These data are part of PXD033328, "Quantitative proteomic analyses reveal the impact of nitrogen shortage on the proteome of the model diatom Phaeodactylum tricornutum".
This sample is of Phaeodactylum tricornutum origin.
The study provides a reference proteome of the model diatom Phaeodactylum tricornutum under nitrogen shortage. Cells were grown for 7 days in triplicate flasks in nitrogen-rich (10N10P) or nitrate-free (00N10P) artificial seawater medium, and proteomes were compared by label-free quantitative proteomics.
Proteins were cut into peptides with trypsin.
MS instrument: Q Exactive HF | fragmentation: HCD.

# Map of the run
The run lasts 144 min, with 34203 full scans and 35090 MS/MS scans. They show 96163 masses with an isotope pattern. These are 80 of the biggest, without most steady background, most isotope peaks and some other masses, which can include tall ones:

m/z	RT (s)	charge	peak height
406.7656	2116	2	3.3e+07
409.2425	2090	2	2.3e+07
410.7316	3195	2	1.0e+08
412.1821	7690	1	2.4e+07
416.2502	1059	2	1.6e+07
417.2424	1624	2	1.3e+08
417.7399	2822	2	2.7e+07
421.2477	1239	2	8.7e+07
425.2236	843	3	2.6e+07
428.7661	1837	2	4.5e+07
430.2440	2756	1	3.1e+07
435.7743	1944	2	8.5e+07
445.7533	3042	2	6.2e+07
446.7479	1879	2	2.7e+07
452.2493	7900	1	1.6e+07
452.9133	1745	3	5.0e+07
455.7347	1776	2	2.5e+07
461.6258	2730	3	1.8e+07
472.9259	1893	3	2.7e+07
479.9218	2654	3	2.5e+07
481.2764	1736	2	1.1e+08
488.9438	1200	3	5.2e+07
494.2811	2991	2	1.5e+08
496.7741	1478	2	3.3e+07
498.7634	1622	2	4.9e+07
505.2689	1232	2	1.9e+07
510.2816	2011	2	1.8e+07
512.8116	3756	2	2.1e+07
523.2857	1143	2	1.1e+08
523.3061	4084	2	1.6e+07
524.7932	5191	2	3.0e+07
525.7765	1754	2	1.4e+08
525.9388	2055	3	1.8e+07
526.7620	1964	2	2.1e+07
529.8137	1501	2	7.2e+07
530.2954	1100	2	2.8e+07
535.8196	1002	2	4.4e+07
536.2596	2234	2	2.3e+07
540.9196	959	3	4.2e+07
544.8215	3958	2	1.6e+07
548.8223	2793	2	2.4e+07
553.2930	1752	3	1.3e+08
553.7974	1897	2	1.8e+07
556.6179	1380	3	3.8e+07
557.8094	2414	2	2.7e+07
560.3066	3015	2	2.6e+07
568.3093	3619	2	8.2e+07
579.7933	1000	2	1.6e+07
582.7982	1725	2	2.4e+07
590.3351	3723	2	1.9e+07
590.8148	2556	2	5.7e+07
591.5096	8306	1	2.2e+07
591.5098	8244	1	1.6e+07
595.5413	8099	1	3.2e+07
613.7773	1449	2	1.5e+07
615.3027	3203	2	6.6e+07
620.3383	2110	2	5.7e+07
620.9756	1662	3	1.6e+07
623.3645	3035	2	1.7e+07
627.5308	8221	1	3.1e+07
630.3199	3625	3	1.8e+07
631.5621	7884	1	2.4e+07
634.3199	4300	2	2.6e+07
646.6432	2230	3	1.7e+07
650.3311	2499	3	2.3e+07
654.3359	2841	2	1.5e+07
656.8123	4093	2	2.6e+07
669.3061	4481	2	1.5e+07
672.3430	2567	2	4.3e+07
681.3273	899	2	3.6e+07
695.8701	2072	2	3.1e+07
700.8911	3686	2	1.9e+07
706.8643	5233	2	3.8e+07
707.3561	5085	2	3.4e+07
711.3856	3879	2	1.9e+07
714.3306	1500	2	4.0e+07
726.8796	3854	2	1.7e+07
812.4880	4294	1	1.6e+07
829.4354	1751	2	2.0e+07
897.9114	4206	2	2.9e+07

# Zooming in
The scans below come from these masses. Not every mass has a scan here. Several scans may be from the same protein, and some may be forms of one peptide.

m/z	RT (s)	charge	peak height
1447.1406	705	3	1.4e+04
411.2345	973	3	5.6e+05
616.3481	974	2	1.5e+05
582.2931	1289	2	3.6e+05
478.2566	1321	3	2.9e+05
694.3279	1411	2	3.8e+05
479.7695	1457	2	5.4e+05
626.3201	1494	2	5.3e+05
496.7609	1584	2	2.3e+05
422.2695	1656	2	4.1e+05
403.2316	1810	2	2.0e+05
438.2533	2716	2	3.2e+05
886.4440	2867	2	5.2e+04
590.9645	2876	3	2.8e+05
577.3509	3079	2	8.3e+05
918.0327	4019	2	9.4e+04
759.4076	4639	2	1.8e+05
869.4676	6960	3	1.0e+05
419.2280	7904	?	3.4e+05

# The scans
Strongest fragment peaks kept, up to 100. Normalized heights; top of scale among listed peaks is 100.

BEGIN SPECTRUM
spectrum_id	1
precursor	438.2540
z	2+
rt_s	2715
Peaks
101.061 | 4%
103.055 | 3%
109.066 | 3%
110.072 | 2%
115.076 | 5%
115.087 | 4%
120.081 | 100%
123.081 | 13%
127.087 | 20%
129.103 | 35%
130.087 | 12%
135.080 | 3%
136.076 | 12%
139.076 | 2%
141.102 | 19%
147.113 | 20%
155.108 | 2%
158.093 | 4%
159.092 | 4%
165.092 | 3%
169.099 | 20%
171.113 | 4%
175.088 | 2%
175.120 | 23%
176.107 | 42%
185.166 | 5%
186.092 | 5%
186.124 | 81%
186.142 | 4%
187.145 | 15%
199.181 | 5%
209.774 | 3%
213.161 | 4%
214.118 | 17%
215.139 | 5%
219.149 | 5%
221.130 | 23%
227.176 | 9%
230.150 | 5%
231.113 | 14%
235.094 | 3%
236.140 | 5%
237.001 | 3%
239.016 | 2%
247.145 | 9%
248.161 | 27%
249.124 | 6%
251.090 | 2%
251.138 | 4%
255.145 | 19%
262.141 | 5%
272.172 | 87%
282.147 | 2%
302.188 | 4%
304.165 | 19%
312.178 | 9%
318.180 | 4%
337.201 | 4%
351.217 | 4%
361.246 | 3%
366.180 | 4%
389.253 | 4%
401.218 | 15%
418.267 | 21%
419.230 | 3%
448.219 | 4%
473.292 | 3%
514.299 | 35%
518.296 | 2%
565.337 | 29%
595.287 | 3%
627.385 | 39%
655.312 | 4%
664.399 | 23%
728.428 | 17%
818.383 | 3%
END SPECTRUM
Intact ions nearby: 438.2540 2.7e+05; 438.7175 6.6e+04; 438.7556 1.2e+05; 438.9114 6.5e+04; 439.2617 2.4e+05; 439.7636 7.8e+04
Best match: FTIIEPR
Probability correct: 0.99
Explained peaks: F immonium (120.081), y1-NH3 (158.093), y1 (175.120), a2 (221.130), b2-H2O (231.113), b2 (249.124), y2-NH3 (255.145), y2 (272.172), y3 (401.218), y4 (514.299), y5 (627.385), y6 (728.428)

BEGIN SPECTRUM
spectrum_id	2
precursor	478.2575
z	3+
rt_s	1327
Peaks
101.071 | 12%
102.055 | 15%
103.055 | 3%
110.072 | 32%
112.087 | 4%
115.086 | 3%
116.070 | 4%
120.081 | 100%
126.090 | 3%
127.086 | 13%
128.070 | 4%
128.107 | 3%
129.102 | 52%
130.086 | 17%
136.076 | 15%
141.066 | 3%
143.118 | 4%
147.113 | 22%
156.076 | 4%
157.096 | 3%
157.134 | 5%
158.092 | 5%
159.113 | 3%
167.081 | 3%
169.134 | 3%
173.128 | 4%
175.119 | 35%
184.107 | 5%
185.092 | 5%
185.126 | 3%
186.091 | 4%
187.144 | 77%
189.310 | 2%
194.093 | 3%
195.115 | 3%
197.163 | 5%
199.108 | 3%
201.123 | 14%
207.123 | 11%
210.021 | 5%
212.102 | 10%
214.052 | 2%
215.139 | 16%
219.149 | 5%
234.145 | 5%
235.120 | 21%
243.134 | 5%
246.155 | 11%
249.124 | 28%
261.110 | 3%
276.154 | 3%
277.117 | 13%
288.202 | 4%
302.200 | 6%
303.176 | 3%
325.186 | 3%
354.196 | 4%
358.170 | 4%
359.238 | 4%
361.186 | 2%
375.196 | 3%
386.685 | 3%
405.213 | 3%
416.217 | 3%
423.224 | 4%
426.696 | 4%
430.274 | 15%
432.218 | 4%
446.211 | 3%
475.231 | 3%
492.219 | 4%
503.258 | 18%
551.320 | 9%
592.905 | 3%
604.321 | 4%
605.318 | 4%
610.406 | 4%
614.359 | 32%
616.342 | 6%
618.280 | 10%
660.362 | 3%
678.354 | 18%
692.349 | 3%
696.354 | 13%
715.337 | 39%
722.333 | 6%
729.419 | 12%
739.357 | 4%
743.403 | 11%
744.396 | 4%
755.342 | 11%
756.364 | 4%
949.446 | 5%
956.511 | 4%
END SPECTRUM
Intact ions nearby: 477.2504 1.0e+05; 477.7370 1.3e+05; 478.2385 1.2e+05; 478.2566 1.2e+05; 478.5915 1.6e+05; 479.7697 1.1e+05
Best match: KIELPHPNEEAR
Probability correct: 0.99
Explained peaks: E immonium (102.055), H immonium (110.072), R-NH3 immonium (112.087), y1-NH3 (158.092), y1 (175.119), b4-NH3++ (234.145), y2 (246.155), b3-NH3 (354.196), y6++ (358.170), y3 (375.196), y7++ (426.696), y8++ (475.231), y5 (618.280), y6 (715.337), y8 (949.446)

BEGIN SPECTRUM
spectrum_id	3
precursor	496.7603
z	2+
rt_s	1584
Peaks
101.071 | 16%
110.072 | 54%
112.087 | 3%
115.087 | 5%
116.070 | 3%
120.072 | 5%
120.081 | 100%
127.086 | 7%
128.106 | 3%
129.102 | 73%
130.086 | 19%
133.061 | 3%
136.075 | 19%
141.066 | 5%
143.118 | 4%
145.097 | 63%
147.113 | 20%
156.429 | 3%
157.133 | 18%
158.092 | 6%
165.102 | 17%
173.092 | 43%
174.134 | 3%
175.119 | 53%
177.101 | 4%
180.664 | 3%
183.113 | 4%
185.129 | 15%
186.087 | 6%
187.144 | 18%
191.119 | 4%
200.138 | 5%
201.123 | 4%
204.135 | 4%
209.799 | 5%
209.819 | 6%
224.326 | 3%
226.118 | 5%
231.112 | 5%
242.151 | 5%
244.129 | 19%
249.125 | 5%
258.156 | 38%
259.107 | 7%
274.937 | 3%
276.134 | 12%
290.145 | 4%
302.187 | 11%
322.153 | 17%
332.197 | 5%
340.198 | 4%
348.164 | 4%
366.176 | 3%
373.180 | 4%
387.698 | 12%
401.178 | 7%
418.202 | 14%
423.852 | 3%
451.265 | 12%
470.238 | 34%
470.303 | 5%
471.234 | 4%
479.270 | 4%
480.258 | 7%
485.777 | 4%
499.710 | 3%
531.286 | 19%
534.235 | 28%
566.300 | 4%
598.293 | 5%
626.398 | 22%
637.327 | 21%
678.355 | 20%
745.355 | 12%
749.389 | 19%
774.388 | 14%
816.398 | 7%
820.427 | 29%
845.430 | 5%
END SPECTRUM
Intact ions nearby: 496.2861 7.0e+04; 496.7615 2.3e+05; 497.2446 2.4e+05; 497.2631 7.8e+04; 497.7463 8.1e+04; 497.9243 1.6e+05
Best match: TAAAFINER
Probability correct: 0.99
Explained peaks: R-NH3 immonium (112.087), F immonium (120.081), a2 (145.097), y1-NH3 (158.092), b2 (173.092), y1 (175.119), b3-H2O (226.118), b3 (244.129), int(AFI) (332.197), y3-NH3 (401.178), y3 (418.202), y4 (531.286), y5 (678.355), y6 (749.389), y7 (820.427)

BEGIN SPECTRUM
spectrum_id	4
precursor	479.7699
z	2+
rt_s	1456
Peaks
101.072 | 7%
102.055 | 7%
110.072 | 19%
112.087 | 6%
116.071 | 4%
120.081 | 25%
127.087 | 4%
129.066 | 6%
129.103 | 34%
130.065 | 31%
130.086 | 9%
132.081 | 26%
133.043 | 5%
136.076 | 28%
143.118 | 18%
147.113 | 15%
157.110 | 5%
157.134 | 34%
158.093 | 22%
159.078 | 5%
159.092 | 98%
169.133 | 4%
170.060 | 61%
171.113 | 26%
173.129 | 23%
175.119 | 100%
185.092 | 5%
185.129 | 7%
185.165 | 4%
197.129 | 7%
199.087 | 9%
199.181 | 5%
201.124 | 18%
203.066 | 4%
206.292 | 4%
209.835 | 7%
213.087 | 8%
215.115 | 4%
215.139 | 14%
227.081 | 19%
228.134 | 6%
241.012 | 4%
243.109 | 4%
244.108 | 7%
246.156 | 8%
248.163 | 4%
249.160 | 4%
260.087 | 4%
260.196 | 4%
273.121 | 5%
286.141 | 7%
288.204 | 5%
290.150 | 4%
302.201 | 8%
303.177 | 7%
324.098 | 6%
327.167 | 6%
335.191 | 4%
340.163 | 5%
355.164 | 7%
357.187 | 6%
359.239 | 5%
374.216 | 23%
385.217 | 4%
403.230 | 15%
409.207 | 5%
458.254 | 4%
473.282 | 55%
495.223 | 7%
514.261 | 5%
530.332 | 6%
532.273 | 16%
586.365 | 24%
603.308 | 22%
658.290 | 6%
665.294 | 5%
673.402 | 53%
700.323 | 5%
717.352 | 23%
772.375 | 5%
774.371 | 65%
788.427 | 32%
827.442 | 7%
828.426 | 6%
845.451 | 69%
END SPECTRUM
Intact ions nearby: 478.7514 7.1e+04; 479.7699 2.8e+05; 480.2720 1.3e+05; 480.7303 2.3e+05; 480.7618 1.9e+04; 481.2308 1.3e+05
Best match: LGDSLVQAR
Probability correct: 0.99
Explained peaks: Q immonium (101.072), R-NH3 immonium (112.087), a2 (143.118), y1-H2O (157.110), y1-NH3 (158.093), b2 (171.113), y1 (175.119), y2 (246.156), int(GDS) (260.087), b3 (286.141), b4-H2O (355.164), y3-NH3 (357.187), y3 (374.216), y4 (473.282), y5 (586.365), y6 (673.402), y7 (788.427), y8-H2O (827.442), y8-NH3 (828.426), y8 (845.451)

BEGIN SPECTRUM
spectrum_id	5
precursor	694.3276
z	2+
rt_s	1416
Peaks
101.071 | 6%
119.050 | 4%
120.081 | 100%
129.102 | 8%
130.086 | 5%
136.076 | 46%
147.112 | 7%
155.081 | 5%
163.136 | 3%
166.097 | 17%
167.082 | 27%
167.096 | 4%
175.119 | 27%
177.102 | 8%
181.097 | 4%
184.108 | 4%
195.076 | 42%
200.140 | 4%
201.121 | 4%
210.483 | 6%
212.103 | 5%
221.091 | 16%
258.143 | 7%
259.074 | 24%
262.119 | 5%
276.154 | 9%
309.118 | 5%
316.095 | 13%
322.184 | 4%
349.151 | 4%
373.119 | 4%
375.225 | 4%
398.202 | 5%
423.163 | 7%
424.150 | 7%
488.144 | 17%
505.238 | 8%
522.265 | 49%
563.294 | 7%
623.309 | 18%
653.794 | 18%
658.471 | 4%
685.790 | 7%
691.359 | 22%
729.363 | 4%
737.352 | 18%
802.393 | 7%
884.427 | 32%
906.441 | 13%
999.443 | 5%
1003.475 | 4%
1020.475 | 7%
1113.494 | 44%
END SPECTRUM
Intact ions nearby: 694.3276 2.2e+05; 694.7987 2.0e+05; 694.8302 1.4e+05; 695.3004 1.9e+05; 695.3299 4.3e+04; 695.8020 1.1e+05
Best match: YGFNSQGASTVEK
Probability correct: 0.99
Explained peaks: Q immonium (101.071), F immonium (120.081), y1-H2O (129.102), y1-NH3 (130.086), Y immonium (136.076), y1 (147.112), b2 (221.091), y2-H2O (258.143), y2 (276.154), int(FNS) (349.151), y3 (375.225), y5 (563.294), y7 (691.359), y8-NH3 (802.393), y9 (906.441), y10-NH3 (1003.475)

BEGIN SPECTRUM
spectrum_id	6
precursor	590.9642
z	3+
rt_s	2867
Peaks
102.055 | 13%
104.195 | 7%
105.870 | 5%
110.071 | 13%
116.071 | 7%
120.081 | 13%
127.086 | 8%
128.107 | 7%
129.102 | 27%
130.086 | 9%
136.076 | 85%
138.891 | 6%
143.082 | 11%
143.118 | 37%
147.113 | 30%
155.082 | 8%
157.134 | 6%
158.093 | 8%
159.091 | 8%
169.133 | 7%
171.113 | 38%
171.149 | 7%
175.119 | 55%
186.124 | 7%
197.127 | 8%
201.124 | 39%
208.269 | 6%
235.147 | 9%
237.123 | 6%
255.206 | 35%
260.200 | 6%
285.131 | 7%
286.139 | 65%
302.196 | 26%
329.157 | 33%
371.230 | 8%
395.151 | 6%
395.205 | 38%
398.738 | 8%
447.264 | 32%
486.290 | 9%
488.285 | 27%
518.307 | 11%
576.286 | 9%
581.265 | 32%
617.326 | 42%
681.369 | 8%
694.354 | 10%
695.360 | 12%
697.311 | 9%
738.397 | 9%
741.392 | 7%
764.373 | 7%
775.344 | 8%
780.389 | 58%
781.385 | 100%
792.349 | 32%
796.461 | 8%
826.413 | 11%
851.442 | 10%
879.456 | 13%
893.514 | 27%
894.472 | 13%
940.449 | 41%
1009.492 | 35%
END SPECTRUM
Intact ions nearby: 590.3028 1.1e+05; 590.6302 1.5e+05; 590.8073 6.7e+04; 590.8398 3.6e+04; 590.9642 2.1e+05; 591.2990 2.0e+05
Best match: KM[Oxidation]NVSSEVVYEELAR via the M+1 peak
Probability correct: 0.99
Explained peaks: E immonium (102.055), Y immonium (136.076), y1-NH3 (158.093), y1 (175.119), y4 (488.285), b5 (576.286), y5 (617.326), b12-H2O++ (697.311), y6 (780.389), b7 (792.349), y7 (879.456)

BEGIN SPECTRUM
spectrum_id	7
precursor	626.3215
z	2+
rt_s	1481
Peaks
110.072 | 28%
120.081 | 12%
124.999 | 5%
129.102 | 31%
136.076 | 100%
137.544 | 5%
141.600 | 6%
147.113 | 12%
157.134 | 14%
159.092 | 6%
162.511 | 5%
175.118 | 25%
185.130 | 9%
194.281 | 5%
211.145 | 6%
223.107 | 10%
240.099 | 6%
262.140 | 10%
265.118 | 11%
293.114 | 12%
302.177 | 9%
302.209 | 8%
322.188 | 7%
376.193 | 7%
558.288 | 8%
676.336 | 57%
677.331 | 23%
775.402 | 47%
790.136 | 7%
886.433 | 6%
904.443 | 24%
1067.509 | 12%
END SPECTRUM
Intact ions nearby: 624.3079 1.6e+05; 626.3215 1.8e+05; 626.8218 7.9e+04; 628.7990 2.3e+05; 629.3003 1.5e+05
Best match: LAYEVSNVNSR
Probability correct: 0.99
Explained peaks: Y immonium (136.076), a2 (157.134), y1 (175.118), b2 (185.130), int(YE-CO) (265.118), int(YE) (293.114), y3 (376.193), b5-H2O (558.288), y6 (676.336), y7 (775.402), y8-H2O (886.433), y8 (904.443), y9 (1067.509)

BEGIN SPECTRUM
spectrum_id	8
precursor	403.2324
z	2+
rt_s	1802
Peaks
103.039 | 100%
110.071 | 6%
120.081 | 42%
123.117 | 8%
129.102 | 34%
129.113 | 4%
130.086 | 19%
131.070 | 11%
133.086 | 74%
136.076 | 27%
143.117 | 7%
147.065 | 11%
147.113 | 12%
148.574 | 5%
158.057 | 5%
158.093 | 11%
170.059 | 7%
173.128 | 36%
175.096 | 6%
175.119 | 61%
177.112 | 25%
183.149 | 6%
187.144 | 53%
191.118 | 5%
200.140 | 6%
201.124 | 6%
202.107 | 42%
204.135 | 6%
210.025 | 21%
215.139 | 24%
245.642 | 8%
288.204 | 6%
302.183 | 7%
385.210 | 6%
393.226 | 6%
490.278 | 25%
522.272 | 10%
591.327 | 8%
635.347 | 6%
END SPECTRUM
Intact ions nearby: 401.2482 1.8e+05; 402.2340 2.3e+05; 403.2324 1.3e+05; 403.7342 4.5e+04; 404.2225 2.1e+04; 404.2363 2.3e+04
Best match: TLTPAFR
Probability correct: 0.90
Explained peaks: F immonium (120.081), R immonium (129.113), y1-NH3 (158.093), y1 (175.119), a2 (187.144), b2 (215.139), y4++ (245.642), y3 (393.226), y4 (490.278), y5 (591.327)

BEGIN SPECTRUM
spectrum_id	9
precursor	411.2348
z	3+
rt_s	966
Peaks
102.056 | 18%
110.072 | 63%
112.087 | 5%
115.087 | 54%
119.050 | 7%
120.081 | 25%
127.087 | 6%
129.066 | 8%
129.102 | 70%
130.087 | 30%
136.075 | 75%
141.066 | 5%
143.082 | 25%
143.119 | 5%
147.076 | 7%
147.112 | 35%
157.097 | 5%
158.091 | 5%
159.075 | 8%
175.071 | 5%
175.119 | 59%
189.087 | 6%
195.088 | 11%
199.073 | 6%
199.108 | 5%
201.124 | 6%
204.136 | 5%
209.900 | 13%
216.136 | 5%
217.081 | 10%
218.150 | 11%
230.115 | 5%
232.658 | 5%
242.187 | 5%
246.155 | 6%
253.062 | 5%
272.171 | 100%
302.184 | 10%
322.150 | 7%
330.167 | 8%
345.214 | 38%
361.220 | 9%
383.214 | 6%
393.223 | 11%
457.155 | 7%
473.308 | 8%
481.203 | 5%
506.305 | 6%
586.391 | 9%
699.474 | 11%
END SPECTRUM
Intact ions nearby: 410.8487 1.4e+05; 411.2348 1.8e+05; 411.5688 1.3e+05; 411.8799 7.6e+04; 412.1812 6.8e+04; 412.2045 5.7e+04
Best match: AASSSELLKPTK
Probability correct: 0.99
Explained peaks: E immonium (102.056), a2 (115.087), y1-H2O (129.102), y1-NH3 (130.087), b2 (143.082), y1 (147.112), b3 (230.115), int(SEL) (330.167), y3 (345.214), y4 (473.308), y5 (586.391), y6 (699.474)

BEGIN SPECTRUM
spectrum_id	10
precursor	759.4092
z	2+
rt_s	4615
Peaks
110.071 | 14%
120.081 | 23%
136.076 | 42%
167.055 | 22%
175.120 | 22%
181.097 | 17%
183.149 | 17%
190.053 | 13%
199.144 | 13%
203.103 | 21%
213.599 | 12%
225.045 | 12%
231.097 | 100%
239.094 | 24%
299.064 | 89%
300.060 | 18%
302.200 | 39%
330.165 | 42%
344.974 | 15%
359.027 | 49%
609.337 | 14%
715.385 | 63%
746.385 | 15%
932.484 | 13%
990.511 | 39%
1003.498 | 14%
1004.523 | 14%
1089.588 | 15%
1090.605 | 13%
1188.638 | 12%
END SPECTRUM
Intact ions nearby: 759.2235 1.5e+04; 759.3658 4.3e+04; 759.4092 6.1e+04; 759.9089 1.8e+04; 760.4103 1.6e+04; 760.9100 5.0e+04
Best match: TEVVVFQPPQAFR
Probability correct: 0.99
Explained peaks: F immonium (120.081), y1 (175.120), int(VV) (199.144), a2 (203.103), b2 (231.097), b3 (330.165), y6 (715.385), y8 (990.511), y9 (1089.588), y10 (1188.638)

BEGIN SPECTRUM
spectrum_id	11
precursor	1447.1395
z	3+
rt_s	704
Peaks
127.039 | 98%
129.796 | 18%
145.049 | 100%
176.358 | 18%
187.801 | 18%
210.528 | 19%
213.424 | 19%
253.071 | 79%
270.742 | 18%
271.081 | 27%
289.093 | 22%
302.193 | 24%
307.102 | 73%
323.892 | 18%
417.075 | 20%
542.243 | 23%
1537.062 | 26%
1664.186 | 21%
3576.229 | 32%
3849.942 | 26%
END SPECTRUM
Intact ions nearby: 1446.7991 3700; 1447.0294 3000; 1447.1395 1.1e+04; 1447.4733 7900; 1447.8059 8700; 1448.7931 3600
Best match: not identified

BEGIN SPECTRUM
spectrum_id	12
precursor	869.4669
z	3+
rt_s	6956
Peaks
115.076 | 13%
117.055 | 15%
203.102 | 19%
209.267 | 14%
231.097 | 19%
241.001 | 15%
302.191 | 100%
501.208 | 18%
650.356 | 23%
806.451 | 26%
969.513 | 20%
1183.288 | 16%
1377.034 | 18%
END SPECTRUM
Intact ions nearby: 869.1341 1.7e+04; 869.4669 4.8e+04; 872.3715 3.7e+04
Best match: TEIDVQKPELLLEQYGVSQLFR via the M+1 peak
Probability correct: 0.60
Explained peaks: a2 (203.102), b2 (231.097), y5 (650.356), y7 (806.451), y8 (969.513)

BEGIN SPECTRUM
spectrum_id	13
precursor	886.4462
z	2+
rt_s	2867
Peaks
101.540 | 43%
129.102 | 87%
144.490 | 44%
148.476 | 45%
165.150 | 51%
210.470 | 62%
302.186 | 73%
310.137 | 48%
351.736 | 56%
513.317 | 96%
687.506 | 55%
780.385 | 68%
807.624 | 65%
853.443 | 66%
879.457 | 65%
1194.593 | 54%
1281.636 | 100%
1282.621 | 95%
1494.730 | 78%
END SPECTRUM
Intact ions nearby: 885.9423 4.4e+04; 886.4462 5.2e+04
Best match: KM[Oxidation]NVSSEVVYEELAR via the M+2 peak
Probability correct: 0.90
Explained peaks: y6 (780.385), prec-CH4SO++ (853.443), y7 (879.457), y10 (1194.593), y11 (1281.636), b11 (1282.621), y13 (1494.730)

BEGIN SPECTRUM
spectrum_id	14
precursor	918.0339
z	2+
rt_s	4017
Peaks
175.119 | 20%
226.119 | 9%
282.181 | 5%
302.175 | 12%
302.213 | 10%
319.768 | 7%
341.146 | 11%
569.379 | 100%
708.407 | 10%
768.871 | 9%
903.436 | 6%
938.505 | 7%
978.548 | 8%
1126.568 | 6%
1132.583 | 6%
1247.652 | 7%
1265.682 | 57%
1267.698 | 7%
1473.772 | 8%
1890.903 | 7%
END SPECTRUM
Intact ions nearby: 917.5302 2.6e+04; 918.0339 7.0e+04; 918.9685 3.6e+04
Best match: VIAATNRPDVLDPALLR via the M+1 peak
Probability correct: 0.60
Explained peaks: y1 (175.119), int(PAL) (282.181), y5 (569.379), b7-H2O (708.407), b9 (938.505), b12-H2O (1247.652), b12 (1265.682)

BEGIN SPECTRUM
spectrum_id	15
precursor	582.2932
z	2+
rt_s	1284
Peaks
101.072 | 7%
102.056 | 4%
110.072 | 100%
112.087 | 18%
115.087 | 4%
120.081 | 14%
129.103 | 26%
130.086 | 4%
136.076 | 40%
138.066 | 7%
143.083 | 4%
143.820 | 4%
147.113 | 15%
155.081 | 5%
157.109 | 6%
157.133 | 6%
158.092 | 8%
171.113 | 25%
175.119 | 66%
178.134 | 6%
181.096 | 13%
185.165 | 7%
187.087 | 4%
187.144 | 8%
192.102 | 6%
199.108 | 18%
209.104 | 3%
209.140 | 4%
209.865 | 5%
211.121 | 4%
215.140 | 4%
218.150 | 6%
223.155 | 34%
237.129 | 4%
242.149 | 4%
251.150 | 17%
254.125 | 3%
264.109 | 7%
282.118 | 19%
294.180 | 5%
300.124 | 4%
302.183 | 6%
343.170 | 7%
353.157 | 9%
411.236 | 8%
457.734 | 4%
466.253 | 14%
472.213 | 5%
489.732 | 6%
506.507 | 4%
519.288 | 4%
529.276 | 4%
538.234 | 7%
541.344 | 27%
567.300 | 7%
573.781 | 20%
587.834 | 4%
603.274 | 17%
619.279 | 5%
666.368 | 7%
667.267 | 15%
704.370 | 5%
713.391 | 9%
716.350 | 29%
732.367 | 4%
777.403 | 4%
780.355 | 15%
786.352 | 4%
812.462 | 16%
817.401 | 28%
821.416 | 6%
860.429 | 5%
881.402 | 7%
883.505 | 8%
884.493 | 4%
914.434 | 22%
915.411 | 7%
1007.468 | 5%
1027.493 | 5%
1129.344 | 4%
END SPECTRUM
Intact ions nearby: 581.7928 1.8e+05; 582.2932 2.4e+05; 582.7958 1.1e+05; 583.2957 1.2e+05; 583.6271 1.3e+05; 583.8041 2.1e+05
Best match: RADEFLQER
Probability correct: 0.99
Explained peaks: Q immonium (101.072), E immonium (102.056), R-NH3 immonium (112.087), F immonium (120.081), y1-H2O (157.109), y1-NH3 (158.092), y1 (175.119), b2-NH3 (211.121), b3 (343.170), b4 (472.213), prec-NH3++ (573.781), b5 (619.279), a6 (704.370), b6 (732.367), y6 (821.416), b7 (860.429), y8 (1007.468)
Apparently also in the isolation window: SGHAVGDIPGVR, charge 2, m/z 582.81; its peaks: b3 (282.118), b4 (353.157), y5 (541.344), y7 (713.391), y8 (812.462)

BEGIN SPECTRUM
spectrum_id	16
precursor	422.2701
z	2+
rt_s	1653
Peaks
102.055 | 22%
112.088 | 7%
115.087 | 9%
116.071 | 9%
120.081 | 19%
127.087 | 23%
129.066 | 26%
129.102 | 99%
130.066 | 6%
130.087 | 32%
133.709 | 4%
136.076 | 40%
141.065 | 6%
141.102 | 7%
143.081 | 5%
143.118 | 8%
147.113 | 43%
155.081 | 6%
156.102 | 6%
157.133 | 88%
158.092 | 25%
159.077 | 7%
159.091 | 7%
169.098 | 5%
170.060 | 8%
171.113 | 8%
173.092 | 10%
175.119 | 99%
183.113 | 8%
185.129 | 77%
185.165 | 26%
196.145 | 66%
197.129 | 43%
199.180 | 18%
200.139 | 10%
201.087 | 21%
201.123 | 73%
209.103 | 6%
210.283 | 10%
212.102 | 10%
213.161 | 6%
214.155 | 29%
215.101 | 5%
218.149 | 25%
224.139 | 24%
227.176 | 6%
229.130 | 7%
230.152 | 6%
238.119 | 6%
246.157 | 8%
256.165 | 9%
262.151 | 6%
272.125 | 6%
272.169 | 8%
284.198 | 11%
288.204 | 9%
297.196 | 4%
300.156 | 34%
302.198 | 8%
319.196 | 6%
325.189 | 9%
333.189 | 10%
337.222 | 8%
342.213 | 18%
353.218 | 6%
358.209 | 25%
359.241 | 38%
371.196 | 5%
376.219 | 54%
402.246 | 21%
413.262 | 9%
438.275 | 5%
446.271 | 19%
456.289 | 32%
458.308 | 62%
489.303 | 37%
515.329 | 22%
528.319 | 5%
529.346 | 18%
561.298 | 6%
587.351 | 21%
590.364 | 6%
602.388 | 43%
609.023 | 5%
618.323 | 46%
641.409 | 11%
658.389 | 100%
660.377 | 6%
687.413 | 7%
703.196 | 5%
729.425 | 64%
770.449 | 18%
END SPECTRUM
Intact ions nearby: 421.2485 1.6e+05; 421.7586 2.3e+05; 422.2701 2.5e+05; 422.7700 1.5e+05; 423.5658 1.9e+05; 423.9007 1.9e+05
Best match: QILLGTAK
Probability correct: 0.99
Explained peaks: y1-H2O (129.102), y1-NH3 (130.087), y1 (147.113), y2-H2O (200.139), y2-NH3 (201.123), a2 (214.155), y2 (218.149), b2-H2O (224.139), int(LLG) (284.198), y3 (319.196), b3-H2O (337.222), y4-H2O (358.209), y4 (376.219), prec-H2O++ (413.262), y5 (489.303), y6 (602.388)

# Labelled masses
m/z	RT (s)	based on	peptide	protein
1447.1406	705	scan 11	unassigned	-
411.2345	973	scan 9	AASSSELLKPTK	Hyaluronan/mRNA-binding protein domain-containing protein (B7GBL5)
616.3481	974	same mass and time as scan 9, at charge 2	AASSSELLKPTK	Hyaluronan/mRNA-binding protein domain-containing protein (B7GBL5)
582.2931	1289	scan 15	RADEFLQER	Uncharacterized protein (B7S492)
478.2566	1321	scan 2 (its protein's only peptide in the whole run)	KIELPHPNEEAR	AAA+ ATPase domain-containing protein (B7FRC7) (rests on one peptide)
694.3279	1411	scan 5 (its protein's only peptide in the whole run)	YGFNSQGASTVEK	Dihydroorotate dehydrogenase (quinone), mitochondrial (A0A8J9TME6) (rests on one peptide)
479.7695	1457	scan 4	LGDSLVQAR	Uncharacterized protein (B7S492)
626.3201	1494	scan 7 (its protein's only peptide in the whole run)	LAYEVSNVNSR	Uncharacterized protein (A0A8J9X423) (rests on one peptide)
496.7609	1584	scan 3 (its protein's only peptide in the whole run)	TAAAFINER	NEDD8-activating enzyme E1 catalytic subunit (A0A8J9X9G4) (rests on one peptide)
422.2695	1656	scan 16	QILLGTAK	Uncharacterized protein (B7S492)
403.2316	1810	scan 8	TLTPAFR	Hyaluronan/mRNA-binding protein domain-containing protein (B7GBL5)
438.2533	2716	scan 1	FTIIEPR	Mitochondrial inner membrane protease subunit (A0A8J9WZC5)
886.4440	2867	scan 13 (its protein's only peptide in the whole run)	KM[Oxidation]NVSSEVVYEELAR via the M+2 peak	AAA+ ATPase domain-containing protein (B7FRC7) (rests on one peptide)
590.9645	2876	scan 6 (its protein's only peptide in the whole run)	KM[Oxidation]NVSSEVVYEELAR via the M+1 peak	AAA+ ATPase domain-containing protein (B7FRC7) (rests on one peptide)
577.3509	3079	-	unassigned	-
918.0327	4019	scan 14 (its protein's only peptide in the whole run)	VIAATNRPDVLDPALLR via the M+1 peak (uncertain)	AAA+ ATPase domain-containing protein (B7FRC7), if the peptide is right (rests on one peptide)
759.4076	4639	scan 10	TEVVVFQPPQAFR	Mitochondrial inner membrane protease subunit (A0A8J9WZC5)
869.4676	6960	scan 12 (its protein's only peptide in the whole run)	TEIDVQKPELLLEQYGVSQLFR via the M+1 peak (uncertain)	Uncharacterized protein (B5Y426), if the peptide is right (rests on one peptide)
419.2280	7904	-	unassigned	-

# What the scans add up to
- Scans 1 and 10: 2 peptides of Mitochondrial inner membrane protease subunit (PTTT1_LOCUS5782, A0A8J9WZC5). These scans cover residues 18-24 and 56-68 of its 178 residues.
- Scans 2, 6 and 13: 2 peptides of AAA+ ATPase domain-containing protein (PHATRDRAFT_9090, B7FRC7). These scans cover residues 343-354 and 364-378 of its 431 residues. Scan 14 may belong here too.
- Scans 4, 15 and 16: 3 peptides of Uncharacterized protein (PHATRDRAFT_bd1714, B7S492). These scans cover residues 77-85, 191-199 and 272-279 of its 293 residues.
- Scans 8 and 9: 2 peptides of Hyaluronan/mRNA-binding protein domain-containing protein (PHATRDRAFT_40626, B7GBL5). These scans cover residues 135-146 and 187-193 of its 292 residues.